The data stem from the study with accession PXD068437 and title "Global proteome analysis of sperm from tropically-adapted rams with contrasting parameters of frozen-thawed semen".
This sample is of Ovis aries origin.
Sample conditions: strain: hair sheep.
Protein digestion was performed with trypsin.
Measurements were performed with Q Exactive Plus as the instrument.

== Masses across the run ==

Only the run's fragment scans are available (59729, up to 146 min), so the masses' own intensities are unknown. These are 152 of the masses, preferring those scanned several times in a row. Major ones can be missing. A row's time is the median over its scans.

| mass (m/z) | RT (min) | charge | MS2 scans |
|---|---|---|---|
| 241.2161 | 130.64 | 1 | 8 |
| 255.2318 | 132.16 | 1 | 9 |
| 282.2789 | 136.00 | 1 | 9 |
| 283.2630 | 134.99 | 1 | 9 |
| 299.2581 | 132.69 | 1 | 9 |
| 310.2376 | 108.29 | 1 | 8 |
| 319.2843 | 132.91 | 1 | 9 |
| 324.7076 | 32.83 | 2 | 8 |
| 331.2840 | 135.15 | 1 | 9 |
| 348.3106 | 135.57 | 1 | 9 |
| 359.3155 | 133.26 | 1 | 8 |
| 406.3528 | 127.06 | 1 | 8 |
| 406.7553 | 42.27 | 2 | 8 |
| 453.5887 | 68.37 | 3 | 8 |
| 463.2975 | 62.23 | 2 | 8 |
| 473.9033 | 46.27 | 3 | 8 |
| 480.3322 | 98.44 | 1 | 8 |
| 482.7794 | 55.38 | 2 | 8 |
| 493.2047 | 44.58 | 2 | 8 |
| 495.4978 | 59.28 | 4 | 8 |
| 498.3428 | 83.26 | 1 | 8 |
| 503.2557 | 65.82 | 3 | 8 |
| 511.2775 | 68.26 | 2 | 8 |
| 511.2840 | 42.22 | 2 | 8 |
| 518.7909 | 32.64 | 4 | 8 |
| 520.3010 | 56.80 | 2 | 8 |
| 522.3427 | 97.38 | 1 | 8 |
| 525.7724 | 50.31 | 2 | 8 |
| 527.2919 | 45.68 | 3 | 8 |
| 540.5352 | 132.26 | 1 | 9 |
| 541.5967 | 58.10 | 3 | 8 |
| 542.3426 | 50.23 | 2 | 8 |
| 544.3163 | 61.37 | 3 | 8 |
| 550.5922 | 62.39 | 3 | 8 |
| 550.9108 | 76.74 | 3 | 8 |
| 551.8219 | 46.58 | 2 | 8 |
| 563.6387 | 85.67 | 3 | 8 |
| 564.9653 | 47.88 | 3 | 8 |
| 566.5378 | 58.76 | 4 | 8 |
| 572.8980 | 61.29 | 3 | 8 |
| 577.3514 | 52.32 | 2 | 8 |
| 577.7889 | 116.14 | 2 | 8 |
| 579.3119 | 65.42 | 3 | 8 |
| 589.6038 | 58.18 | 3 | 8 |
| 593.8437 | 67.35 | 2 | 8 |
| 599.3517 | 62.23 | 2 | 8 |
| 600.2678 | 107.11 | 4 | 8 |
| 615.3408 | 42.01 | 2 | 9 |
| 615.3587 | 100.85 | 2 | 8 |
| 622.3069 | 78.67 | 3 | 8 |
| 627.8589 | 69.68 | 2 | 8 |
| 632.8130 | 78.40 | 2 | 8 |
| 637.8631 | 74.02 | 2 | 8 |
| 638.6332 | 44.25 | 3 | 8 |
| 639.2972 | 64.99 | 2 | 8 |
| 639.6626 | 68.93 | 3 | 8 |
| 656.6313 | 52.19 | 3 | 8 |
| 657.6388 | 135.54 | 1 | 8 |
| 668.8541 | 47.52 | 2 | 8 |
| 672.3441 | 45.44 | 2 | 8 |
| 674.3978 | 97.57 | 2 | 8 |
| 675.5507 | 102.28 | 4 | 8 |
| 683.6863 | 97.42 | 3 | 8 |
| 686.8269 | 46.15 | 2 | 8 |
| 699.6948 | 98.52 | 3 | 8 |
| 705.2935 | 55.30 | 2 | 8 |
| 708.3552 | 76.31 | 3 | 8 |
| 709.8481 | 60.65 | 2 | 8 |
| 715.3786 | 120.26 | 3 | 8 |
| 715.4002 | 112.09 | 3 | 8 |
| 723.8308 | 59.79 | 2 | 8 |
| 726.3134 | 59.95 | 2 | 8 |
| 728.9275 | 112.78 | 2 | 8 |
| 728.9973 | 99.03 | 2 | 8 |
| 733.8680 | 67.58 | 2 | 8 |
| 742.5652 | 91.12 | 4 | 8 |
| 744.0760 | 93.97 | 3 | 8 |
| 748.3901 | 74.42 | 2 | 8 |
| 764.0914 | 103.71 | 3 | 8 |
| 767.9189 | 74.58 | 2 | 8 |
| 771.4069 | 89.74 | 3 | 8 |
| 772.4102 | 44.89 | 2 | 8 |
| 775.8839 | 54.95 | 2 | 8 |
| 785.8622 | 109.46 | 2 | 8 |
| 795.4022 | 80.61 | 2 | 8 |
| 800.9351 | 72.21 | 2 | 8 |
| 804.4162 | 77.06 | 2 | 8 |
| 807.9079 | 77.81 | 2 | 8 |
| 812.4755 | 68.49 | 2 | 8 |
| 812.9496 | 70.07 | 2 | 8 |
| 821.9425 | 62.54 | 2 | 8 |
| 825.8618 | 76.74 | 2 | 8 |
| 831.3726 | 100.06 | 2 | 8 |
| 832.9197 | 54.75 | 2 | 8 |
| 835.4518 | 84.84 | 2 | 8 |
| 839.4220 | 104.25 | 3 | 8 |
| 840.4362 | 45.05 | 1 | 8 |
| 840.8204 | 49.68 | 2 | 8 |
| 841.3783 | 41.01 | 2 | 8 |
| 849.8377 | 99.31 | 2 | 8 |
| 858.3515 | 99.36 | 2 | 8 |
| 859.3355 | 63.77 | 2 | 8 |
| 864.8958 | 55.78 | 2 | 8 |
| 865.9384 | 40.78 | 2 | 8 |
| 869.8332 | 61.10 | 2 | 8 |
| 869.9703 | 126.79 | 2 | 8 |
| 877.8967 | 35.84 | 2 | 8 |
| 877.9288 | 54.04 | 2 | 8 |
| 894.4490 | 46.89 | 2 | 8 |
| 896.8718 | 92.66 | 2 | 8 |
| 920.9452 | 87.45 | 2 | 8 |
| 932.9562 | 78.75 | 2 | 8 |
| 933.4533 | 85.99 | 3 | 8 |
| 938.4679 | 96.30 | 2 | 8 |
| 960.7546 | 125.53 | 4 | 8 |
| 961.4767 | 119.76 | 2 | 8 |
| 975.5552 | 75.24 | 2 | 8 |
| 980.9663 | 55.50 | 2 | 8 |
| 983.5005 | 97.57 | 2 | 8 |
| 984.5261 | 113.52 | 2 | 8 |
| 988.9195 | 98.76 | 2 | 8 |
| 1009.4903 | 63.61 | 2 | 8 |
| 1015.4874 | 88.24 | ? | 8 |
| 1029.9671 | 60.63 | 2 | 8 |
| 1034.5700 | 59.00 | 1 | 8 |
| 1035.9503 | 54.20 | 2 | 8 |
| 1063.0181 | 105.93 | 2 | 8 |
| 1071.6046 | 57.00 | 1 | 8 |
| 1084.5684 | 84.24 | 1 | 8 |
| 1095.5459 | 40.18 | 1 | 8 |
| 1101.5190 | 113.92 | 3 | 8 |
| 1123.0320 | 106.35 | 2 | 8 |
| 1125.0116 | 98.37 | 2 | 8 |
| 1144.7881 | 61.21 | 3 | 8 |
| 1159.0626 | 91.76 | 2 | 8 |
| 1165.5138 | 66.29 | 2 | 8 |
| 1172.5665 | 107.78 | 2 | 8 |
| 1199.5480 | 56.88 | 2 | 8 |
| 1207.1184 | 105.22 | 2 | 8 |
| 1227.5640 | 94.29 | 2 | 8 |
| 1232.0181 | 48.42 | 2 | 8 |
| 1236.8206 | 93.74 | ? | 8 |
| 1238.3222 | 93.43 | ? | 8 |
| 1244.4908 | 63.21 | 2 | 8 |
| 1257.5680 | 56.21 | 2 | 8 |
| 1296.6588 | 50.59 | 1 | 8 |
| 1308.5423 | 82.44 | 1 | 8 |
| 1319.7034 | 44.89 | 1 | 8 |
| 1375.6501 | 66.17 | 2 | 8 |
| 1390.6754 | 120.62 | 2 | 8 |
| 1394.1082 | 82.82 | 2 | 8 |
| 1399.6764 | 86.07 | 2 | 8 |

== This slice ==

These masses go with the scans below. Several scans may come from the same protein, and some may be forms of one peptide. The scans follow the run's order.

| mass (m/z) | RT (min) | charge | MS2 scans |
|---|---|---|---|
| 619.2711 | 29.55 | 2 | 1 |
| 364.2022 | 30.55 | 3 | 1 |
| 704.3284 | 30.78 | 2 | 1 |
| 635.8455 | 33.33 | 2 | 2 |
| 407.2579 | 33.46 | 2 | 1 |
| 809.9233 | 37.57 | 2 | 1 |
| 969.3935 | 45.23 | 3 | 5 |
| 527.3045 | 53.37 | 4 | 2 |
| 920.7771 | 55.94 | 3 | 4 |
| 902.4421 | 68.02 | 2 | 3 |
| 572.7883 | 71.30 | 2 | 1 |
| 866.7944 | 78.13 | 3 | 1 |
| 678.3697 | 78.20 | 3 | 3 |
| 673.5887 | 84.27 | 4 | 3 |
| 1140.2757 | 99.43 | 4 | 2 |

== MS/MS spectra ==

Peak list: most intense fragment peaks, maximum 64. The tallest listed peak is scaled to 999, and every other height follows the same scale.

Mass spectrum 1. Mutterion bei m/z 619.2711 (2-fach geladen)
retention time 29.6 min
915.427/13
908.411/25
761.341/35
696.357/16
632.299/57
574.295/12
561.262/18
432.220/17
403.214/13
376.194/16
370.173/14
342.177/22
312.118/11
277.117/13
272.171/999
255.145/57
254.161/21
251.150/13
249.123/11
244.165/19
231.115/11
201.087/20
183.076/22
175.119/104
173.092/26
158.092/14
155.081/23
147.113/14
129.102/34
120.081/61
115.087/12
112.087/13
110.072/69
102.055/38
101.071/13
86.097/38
Ranking:
#1 EAEFEAEQER [99%]
Fragment ions:
ion	m/z
y1	175.119
F immonium	120.081
y5	632.299
a1	102.055
y6	761.341
a2	173.092
y7	908.411
b2-H2O	183.076
b2	201.087
y4	561.262
y3	432.220
y1-NH3	158.092
Q immonium	101.071
R-NH3 immonium	112.087
b3-H2O	312.118

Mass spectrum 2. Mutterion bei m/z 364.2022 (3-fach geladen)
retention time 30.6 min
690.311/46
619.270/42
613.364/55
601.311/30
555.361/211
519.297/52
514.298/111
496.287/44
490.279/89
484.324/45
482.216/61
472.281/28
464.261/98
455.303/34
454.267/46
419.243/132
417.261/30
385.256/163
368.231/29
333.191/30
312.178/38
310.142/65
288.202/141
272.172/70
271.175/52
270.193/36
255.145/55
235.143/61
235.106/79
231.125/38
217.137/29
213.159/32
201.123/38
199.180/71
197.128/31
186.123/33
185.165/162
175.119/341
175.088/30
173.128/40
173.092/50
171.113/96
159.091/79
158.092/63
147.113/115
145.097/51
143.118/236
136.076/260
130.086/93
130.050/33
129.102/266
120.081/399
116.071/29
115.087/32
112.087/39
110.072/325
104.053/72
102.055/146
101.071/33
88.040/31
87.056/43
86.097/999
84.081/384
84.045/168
Ranking:
#1 KLETEAMLR [99%]
Fragment ions:
ion	m/z
L/I immonium	86.097
K-NH3 immonium	84.081
y1	175.119
E-H2O immonium	84.045
E immonium	102.055
y2	288.202
y3	419.243
y4	490.279
M immonium	104.053
y1-NH3	158.092
y2-NH3	271.175
b4-H2O	454.267
R-NH3 immonium	112.087
y2-H2O	270.193

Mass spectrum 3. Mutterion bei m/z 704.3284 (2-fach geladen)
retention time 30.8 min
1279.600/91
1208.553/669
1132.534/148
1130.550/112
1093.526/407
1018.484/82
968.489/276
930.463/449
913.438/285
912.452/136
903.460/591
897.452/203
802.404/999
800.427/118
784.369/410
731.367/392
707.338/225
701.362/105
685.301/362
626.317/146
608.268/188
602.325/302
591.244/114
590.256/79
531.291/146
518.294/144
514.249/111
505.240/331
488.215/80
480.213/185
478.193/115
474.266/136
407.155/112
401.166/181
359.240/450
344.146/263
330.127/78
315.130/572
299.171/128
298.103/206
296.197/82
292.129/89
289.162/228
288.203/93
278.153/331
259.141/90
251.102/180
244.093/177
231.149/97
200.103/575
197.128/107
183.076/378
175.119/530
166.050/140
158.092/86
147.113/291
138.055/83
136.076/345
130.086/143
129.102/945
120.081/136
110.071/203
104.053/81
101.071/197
Ranking:
#1 AQDYQAEQDALR [99%]
Fragment ions:
ion	m/z
y7	802.404
y10	1208.553
b2	200.103
b3	315.130
y1	175.119
y3	359.240
y8	930.463
y9	1093.526
y6	731.367
b2-NH3	183.076
Y immonium	136.076
y5	602.325
y8-NH3	913.438
b3-NH3	298.103
Q immonium	101.071
internal QD	244.093
y4	474.266
y8-H2O	912.452
b4	478.193
internal QDY	407.155
y2	288.203
internal YQ	292.129
y1-NH3	158.092

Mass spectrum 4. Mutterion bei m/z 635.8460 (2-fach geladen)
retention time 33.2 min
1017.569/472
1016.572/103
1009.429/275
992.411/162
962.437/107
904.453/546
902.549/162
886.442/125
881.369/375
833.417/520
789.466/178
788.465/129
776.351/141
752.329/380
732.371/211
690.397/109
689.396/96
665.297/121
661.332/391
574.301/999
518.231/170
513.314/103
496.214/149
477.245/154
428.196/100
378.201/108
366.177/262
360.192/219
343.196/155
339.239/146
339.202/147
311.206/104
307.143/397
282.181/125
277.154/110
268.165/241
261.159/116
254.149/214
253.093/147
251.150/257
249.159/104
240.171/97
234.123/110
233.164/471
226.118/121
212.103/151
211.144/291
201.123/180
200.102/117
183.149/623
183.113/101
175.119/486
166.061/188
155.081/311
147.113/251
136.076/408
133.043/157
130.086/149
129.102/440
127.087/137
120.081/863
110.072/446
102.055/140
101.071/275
Ranking:
#1 VGPLATASPGLC[+57.0215]K [99%]
Fragment ions:
ion	m/z
y5	574.301
y9	904.453
y8	833.417
a2	129.102
y2	307.143
y6	661.332
y1	147.113
internal GPL	268.165
b3	254.149
y7	732.371
C(cam) immonium	133.043
y4	477.245
y1-NH3	130.086
internal GPLA	339.202
internal PLA	282.181
y9-H2O	886.442
internal PGLC[+57.0215]	428.196

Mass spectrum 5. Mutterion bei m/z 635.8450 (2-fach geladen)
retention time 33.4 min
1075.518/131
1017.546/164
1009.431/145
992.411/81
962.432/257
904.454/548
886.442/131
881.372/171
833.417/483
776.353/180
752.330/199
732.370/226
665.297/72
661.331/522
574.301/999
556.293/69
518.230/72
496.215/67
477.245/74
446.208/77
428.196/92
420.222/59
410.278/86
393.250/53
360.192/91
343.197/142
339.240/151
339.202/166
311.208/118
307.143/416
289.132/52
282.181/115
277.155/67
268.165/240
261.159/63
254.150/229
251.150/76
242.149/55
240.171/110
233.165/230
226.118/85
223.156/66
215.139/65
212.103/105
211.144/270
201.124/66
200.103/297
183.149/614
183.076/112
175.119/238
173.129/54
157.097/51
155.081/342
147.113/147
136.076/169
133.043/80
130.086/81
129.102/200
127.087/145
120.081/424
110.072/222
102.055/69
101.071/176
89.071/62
Same precursor as scan 4 and at about the same time. Recurring here: that scan's y1, y2, y4, y5, y6, y7, y8 and y9.
Ranking:
#1 VGPLATASPGLC[+57.0215]K [99%]
Fragment ions:
ion	m/z
y5	574.301
y9	904.454
y6	661.331
y8	833.417
y2	307.143
internal GPL	268.165
b3	254.150
y7	732.370
a2	129.102
internal GPLA	339.202
y10	1017.546
y1	147.113
y9-H2O	886.442
internal PLA	282.181
internal PGLC[+57.0215]	428.196
y1-NH3	130.086
C(cam) immonium	133.043
y4	477.245
y2-H2O	289.132
b2	157.097

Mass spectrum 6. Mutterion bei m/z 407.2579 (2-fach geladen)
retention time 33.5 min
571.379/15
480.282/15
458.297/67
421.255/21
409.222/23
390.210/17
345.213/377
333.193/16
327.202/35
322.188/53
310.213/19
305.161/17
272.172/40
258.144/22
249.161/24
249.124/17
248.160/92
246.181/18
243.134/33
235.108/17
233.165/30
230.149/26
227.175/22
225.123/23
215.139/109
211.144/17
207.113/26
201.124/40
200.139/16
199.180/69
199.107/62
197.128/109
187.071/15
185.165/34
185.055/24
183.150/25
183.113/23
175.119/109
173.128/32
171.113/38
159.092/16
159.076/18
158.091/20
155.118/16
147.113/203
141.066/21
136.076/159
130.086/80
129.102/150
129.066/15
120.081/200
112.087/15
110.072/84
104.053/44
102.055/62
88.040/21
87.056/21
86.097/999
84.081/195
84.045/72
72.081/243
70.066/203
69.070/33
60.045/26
Ranking:
#1 ELIIPTK [98%]
Fragment ions:
ion	m/z
L/I immonium	86.097
y3	345.213
P immonium	70.066
y1	147.113
K-NH3 immonium	84.081
y1-H2O	129.102
a2	215.139
y2	248.160
y1-NH3	130.086
E-H2O immonium	84.045
internal LI-CO	199.180
y4	458.297
internal PT	199.107
a1	102.055
internal PT-CO	171.113
y3-H2O	327.202
b2	243.134
y2-H2O	230.149
internal IP-CO	183.150
b2-H2O	225.123
internal LI	227.175
internal IP	211.144
y5	571.379

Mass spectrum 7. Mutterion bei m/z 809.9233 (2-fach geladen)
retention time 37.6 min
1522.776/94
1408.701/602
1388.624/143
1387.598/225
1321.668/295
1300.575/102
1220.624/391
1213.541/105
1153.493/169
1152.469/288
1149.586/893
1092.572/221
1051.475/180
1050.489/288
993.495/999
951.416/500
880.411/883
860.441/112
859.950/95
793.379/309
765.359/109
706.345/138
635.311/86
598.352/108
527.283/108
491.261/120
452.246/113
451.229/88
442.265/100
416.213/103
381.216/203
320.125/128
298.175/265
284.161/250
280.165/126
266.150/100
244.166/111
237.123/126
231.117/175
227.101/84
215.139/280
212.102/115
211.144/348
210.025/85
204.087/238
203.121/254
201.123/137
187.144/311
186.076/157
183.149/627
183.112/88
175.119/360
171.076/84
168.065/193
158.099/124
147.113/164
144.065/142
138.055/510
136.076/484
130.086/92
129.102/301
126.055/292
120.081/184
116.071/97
Ranking:
#1 PLSTAGVLSSASTASNR [99%]
Fragment ions:
ion	m/z
y10	993.495
y12	1149.586
y9	880.411
a2	183.149
y15	1408.701
y13	1220.624
y1	175.119
b2	211.144
y8	793.379
y14	1321.668
b3	298.175
y11	1092.572
b4-H2O	381.216
y7	706.345
internal LS	201.123
b3-H2O	280.165
b5-H2O	452.246
b6	527.283
internal LS-H2O	183.112
y6	635.311

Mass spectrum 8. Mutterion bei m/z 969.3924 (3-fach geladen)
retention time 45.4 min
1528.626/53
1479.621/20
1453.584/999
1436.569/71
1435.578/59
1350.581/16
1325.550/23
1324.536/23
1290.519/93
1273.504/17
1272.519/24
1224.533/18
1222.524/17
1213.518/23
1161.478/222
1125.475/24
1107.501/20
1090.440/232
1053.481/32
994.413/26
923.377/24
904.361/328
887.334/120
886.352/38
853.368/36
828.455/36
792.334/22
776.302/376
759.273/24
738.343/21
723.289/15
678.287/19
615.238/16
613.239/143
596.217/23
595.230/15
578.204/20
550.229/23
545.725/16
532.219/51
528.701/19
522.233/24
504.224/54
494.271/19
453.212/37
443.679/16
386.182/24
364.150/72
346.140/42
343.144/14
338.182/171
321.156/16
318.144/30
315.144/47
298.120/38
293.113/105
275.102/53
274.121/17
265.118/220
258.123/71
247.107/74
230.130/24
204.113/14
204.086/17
Ranking: none found

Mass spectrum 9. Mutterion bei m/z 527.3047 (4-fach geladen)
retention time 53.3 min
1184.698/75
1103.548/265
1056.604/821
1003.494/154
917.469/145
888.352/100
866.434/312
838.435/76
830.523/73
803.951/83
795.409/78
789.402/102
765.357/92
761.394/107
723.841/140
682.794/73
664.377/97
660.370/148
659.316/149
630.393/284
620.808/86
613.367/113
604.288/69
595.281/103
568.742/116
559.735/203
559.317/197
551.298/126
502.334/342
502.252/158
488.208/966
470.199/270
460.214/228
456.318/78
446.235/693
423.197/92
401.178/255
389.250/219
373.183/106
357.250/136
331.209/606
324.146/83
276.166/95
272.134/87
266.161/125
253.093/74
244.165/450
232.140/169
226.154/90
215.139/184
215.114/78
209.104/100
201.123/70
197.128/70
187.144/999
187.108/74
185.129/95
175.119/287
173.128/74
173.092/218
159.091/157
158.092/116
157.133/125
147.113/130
Ranking:
#1 TLTALGLDHKPESIQLITR [99%]
Fragment ions:
ion	m/z
a2	187.144
y9	1056.604
y4	502.334
y1	175.119
y5	630.393
y3	389.250
b2	215.139
y1-NH3	158.092
y5-NH3	613.367
y2	276.166
internal GLDH	423.197
y14++	803.951
y10	1184.698
b2-H2O	197.128
Further peaks fit a co-eluting peptide: RDESPPLAHWQETLDVGR (4+, m/z 527.27): y2 232.140, b2 272.134, y3 331.209, b3 401.178, y4 446.235, b4 488.208, y5 559.317, y6 660.370, b8 866.434, y8 917.469, b9 1003.494, y9 1103.548

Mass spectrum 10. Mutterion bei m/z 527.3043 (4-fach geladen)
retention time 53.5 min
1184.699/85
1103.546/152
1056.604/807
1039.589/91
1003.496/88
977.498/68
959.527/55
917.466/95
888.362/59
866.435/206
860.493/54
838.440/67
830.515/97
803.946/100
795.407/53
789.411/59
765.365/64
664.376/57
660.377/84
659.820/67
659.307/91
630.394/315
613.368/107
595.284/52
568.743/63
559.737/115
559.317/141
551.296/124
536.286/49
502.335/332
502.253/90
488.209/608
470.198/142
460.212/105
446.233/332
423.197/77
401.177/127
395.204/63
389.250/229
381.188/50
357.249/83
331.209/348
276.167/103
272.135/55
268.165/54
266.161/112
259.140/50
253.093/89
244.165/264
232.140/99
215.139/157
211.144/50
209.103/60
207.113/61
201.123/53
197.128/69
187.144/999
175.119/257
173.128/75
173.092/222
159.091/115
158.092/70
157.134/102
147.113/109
The same precursor as scan 9 and at about the same time. The peaks in common include scan 9's y1, y2, y3, y4, y5, y9, y10 and y14++.
Ranking:
#1 TLTALGLDHKPESIQLITR [99%]
Fragment ions:
ion	m/z
a2	187.144
y9	1056.604
y4	502.335
y5	630.394
y1	175.119
y3	389.250
internal TA	173.092
b2	215.139
internal HK	266.161
y5-NH3	613.368
y2	276.167
y14++	803.946
y7	830.515
internal DH	253.093
y10	1184.699
internal GLDH	423.197
internal SI-CO	173.128
y1-NH3	158.092
b2-H2O	197.128
y15++	860.493
internal SI	201.123
internal DHK	381.188
y2-NH3	259.140
Further peaks fit a co-eluting peptide: RDESPPLAHWQETLDVGR (4+, m/z 527.27): y2 232.140, b2 272.135, y3 331.209, b3 401.177, y4 446.233, b4 488.209, y5 559.317, y7 789.411, b8 866.435, y8 917.466, b9 1003.496, y9 1103.546

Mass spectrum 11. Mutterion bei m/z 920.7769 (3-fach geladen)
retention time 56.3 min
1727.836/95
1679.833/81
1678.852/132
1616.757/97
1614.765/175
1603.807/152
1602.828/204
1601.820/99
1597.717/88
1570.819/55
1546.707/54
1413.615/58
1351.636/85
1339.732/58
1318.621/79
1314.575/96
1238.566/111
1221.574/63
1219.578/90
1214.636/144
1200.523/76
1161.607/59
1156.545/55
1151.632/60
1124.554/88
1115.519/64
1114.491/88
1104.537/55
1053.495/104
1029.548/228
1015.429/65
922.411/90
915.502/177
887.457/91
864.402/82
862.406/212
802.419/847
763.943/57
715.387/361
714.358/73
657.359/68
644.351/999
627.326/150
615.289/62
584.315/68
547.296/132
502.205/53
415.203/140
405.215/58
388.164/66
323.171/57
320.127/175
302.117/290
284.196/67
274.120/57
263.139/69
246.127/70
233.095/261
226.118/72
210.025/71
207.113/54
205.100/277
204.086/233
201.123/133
Ranking:
#1 TMSIVSYNHLGNNDGQNLSAPPQFR [90%]
Fragment ions:
ion	m/z
y5	644.351
y7	802.419
y6	715.387
b3-H2O	302.117
a2	205.100
b2	233.095
y9	1029.548
y8	915.502
b3	320.127
y15	1614.765
y5-NH3	627.326
y11	1214.636
b4-H2O	415.203
internal SI	201.123
y4	547.296
y16	1727.836
y15-NH3	1597.717
internal PQ	226.118
internal PPQ	323.171
b14	1546.707
internal SYNH	502.205

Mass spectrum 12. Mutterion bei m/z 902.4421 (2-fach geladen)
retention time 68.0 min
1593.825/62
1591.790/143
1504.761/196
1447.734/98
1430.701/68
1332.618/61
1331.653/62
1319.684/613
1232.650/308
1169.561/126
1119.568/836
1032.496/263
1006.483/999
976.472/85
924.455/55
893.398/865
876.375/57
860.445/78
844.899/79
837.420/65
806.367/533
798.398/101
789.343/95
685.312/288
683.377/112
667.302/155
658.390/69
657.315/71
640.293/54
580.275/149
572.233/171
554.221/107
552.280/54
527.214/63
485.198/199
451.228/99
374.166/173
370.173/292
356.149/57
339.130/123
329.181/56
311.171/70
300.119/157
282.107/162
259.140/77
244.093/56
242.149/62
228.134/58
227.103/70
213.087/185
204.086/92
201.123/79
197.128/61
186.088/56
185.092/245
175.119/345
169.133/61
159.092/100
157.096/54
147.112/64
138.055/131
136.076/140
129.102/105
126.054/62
Ranking:
#1 DPSGQSLILSPEEFER [99%]
Fragment ions:
ion	m/z
y8	1006.483
y7	893.398
y9	1119.568
y11	1319.684
y6	806.367
y1	175.119
y10	1232.650
internal PSGQ	370.173
b7	685.312
a2	185.092
b5	485.198
y13	1504.761
b2	213.087
b6	572.233
b3-H2O	282.107
b3	300.119
b7-H2O	667.302
y4	580.275
y14	1591.790
b4-H2O	339.130
b6-H2O	554.221
b8	798.398
y3	451.228
y12	1447.734
y6-NH3	789.343
internal SL	201.123
a7	657.315
internal PE	227.103
internal QSL-H2O	311.171
y7-NH3	876.375
internal GQ	186.088
internal QSL	329.181

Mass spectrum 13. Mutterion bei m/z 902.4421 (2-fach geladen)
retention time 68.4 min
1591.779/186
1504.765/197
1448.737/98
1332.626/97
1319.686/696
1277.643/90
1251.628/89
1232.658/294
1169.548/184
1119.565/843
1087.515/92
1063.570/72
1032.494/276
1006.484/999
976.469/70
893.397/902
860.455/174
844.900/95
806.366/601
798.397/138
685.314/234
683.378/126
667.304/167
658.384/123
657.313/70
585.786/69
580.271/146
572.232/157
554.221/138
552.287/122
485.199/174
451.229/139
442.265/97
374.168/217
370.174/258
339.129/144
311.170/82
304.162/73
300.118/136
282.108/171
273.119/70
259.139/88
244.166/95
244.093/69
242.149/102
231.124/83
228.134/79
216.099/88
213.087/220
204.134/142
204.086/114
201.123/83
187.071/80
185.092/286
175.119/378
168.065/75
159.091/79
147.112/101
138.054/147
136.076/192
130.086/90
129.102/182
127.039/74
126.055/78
The same precursor as scan 12 and at about the same time. Shared peaks include that scan's y6, y7, y8, y9, y10, y11, y13 and y14.
Ranking:
#1 DPSGQSLILSPEEFER [99%]
Fragment ions:
ion	m/z
y8	1006.484
y7	893.397
y9	1119.565
y11	1319.686
y6	806.366
y1	175.119
y10	1232.658
a2	185.092
internal PSGQ	370.174
b7	685.314
b2	213.087
y13	1504.765
y14	1591.779
b5	485.199
b3-H2O	282.108
b7-H2O	667.304
b6	572.232
y4	580.271
b4-H2O	339.129
y3	451.229
b6-H2O	554.221
b8	798.397
b3	300.118
internal QSLI	442.265
internal QS	216.099
internal SL	201.123
y2	304.162
internal SGQ	273.119

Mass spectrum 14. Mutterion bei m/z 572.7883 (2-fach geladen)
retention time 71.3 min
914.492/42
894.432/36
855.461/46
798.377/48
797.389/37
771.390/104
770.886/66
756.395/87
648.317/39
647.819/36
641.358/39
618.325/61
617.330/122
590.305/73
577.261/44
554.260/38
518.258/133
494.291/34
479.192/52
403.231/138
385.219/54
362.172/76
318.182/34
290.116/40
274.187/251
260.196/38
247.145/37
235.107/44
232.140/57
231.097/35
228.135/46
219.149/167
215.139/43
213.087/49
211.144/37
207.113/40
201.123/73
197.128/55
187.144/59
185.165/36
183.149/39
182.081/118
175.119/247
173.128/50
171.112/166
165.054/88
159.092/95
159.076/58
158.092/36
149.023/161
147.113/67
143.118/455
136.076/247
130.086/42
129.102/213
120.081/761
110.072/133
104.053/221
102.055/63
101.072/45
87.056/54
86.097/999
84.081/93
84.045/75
Ranking:
#1 TGMVDFSFLK [99%]
Fragment ions:
ion	m/z
L/I immonium	86.097
F immonium	120.081
M immonium	104.053
y1-H2O	129.102
K-NH3 immonium	84.081
y6	756.395
internal VDF	362.172
y1	147.113
b2	159.076
y7	855.461
y1-NH3	130.086
b3	290.116
y5	641.358
y2	260.196
y4	494.291

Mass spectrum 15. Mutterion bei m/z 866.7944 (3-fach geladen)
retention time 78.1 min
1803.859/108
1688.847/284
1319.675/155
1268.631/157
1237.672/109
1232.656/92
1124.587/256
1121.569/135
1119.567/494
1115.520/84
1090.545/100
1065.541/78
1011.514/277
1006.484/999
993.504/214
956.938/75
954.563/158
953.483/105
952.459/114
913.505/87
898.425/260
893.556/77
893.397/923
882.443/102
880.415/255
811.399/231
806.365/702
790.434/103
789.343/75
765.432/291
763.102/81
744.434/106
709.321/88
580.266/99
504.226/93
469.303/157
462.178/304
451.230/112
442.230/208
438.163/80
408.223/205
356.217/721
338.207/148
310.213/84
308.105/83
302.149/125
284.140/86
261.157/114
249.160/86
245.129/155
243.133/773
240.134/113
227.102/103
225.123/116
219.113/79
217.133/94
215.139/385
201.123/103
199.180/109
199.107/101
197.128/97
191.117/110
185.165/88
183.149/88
Against scan 12, this peptide measures about 794.49 Da heavier. Recurring here: scan 12's y3, y4, y6, y7, y8, y9, y10 and y11.
Ranking:
#1 ELIIPTKDPSGQSLILSPEEFER [99%]
Fragment ions:
ion	m/z
y8	1006.484
y7	893.397
b2	243.133
b3	356.217
y6	806.365
y9	1119.567
a2	215.139
y15	1688.847
internal PTKD	442.230
b4	469.303
y11	1319.675
b3-H2O	338.207
b2-H2O	225.123
y3	451.230
y16	1803.859
internal SL	201.123
internal PE	227.102
internal PT	199.107
y4	580.266
y10	1232.656
y5	709.321
y19++	1065.541
y6-NH3	789.343

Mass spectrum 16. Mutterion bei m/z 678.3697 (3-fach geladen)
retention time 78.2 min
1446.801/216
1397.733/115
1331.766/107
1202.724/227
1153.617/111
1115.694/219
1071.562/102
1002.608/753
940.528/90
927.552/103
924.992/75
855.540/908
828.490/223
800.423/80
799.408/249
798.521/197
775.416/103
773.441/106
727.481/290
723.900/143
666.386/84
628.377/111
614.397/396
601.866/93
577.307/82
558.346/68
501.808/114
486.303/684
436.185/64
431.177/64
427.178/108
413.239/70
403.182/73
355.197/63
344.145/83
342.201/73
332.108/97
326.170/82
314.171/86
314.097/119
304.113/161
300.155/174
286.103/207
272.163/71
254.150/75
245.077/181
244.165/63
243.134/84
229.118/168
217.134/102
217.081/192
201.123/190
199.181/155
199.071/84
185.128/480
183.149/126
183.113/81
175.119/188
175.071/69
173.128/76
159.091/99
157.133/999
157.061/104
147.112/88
Ranking:
#1 ALSSEVDESLFGAIKPLTR [99%]
Fragment ions:
ion	m/z
a2	157.133
y8	855.540
y9	1002.608
y4	486.303
b2	185.128
y5	614.397
y6	727.481
y11	1202.724
y10	1115.694
y13	1446.801
internal SSE-H2O	286.103
y7	798.521
internal SE	217.081
internal LS	201.123
y1	175.119
internal DE	245.077
internal EV	229.118
internal SSE	304.113
y13++	723.900
internal DES-H2O	314.097
y9++	501.808
y12	1331.766
y14++	773.441
internal SS-H2O	157.061
internal DES	332.108
y11++	601.866
internal SE-H2O	199.071
y12++	666.386
internal EVD	344.145
internal LS-H2O	183.113
internal LS-CO	173.128
y17++	924.992
b3-H2O	254.150
internal SSEV	403.182
b3	272.163
internal SS	175.071
y10++	558.346
internal SEVD	431.177
a3	244.165

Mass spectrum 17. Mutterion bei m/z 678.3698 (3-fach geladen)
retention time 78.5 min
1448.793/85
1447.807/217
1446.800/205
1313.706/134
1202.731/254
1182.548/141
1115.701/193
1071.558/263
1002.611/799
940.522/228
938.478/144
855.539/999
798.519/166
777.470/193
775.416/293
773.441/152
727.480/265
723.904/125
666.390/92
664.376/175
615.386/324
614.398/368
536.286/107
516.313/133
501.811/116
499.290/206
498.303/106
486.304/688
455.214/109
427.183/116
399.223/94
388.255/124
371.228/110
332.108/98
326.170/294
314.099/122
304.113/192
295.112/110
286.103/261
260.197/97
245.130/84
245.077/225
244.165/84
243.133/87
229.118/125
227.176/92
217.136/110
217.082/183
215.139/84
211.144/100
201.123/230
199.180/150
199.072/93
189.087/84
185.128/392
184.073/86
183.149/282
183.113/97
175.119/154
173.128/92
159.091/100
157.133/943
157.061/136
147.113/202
Same precursor as scan 16 and at about the same time. Shared peaks include that scan's y9, y9++, y10, y11, y12++, y13, y13++ and y14++.
Ranking:
#1 ALSSEVDESLFGAIKPLTR [99%]
Fragment ions:
ion	m/z
y8	855.539
a2	157.133
y9	1002.611
y4	486.304
b2	185.128
y5	614.398
internal PL-CO	183.149
y6	727.480
internal SSE-H2O	286.103
y11	1202.731
internal LS	201.123
internal DE	245.077
y13 isotope	1447.807
y13	1446.800
y10	1115.701
internal SSE	304.113
internal SE	217.082
y7	798.519
y1	175.119
y14++	773.441
internal EV	229.118
y13++	723.904
internal DES-H2O	314.099
y9++	501.811
internal PL	211.144
internal DES	332.108
internal LS-H2O	183.113
internal SE-H2O	199.072
internal LS-CO	173.128
y12++	666.390
a3	244.165
internal SE-CO	189.087
internal LT	215.139
Further peaks fit a co-eluting peptide: KHGLEVIYMIEPIDEYC[+57.0215]VQQLK (4+, m/z 677.10): y1 147.113, y2 260.197, y3 388.255, y4 516.313, y5 615.386, b6 664.376, y6 775.416, y7 938.478, b8 940.522, y9 1182.548

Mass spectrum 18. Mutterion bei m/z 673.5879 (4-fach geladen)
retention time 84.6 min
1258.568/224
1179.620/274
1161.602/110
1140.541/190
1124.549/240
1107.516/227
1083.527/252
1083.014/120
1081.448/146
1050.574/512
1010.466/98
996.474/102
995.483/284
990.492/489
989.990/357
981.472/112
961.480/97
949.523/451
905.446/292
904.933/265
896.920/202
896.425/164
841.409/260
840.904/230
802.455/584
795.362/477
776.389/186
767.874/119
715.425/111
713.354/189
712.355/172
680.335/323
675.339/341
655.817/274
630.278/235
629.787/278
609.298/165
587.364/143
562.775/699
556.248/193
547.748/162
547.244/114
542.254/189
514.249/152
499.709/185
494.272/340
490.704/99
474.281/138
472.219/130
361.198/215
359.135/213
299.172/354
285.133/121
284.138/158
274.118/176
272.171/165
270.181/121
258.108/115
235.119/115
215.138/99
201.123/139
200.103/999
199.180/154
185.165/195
Ranking:
#1 AQVLDWGLQEQLWPHMEAMRPR [99%]
Fragment ions:
ion	m/z
b2	200.103
y9++	562.775
y16++ isotope	990.492
y16++	989.990
b3	299.172
y10++	655.817
y14++	904.933
y13++ isotope	841.409
y9	1124.549
y13++	840.904
y9-NH3	1107.516
internal DWG	359.135
y14-NH3++ isotope	896.920
y18++	1140.541
b6	713.354
y12++	776.389
y11++	712.355
y2	272.171
y14-NH3++	896.425
y8++	514.249
internal LDWG	472.219
y17++	1083.014
y12-NH3++	767.874
y16-NH3++	981.472
y8-NH3	1010.466
y15++	961.480

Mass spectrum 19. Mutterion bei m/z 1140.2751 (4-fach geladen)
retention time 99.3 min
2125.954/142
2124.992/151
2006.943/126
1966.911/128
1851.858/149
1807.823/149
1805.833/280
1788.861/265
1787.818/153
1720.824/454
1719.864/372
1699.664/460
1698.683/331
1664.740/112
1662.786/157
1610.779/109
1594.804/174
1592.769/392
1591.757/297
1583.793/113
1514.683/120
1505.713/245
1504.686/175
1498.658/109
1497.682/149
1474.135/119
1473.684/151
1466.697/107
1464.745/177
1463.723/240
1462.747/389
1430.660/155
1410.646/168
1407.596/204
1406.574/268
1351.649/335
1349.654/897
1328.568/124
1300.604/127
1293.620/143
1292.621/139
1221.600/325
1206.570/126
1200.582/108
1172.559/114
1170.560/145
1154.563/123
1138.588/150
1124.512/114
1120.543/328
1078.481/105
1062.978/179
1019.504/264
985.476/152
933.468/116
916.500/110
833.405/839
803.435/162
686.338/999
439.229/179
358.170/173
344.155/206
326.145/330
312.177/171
Ranking: unknown

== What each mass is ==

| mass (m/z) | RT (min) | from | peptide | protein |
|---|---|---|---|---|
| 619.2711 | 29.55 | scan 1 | EAEFEAEQER | CFAP45 |
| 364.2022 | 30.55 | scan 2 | KLETEAMLR | CFAP45 |
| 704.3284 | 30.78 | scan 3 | AQDYQAEQDALR | CFAP45 |
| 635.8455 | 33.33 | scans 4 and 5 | VGPLATASPGLC[+57.0215]K | ISYNA1 |
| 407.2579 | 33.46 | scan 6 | ELIIPTK | CFAP45 |
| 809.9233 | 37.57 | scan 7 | PLSTAGVLSSASTASNR | CFAP45 |
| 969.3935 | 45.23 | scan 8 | unknown | - |
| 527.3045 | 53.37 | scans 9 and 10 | TLTALGLDHKPESIQLITR | CFAP45 |
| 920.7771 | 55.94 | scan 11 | TMSIVSYNHLGNNDGQNLSAPPQFR | ISYNA1 |
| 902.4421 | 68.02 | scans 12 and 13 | DPSGQSLILSPEEFER | CFAP45 |
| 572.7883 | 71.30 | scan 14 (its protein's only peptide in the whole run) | TGMVDFSFLK | LRRC74A (rests on one peptide) |
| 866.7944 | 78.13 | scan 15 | ELIIPTKDPSGQSLILSPEEFER | CFAP45 |
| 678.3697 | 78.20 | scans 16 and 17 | ALSSEVDESLFGAIKPLTR | CFAP45 |
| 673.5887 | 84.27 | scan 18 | AQVLDWGLQEQLWPHMEAMRPR | ISYNA1 |
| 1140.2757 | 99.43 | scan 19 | unknown | - |

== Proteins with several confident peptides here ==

- Scans 1, 2, 3, 6, 7, 9, 10, 12, 13, 15, 16 and 17: 9 peptides of Cilia and flagella associated protein 45 (CFAP45, A0AC11BFW6). These scans cover residues 19-35, 46-64, 81-99, 104-126, 366-375, 394-405 and 428-436 of its 566 residues.
- Scans 4, 5, 11 and 18: 3 peptides of Inositol-3-phosphate synthase 1 (ISYNA1, A0AC11B457). These scans cover residues 154-175, 326-350 and 516-528 of its 557 residues.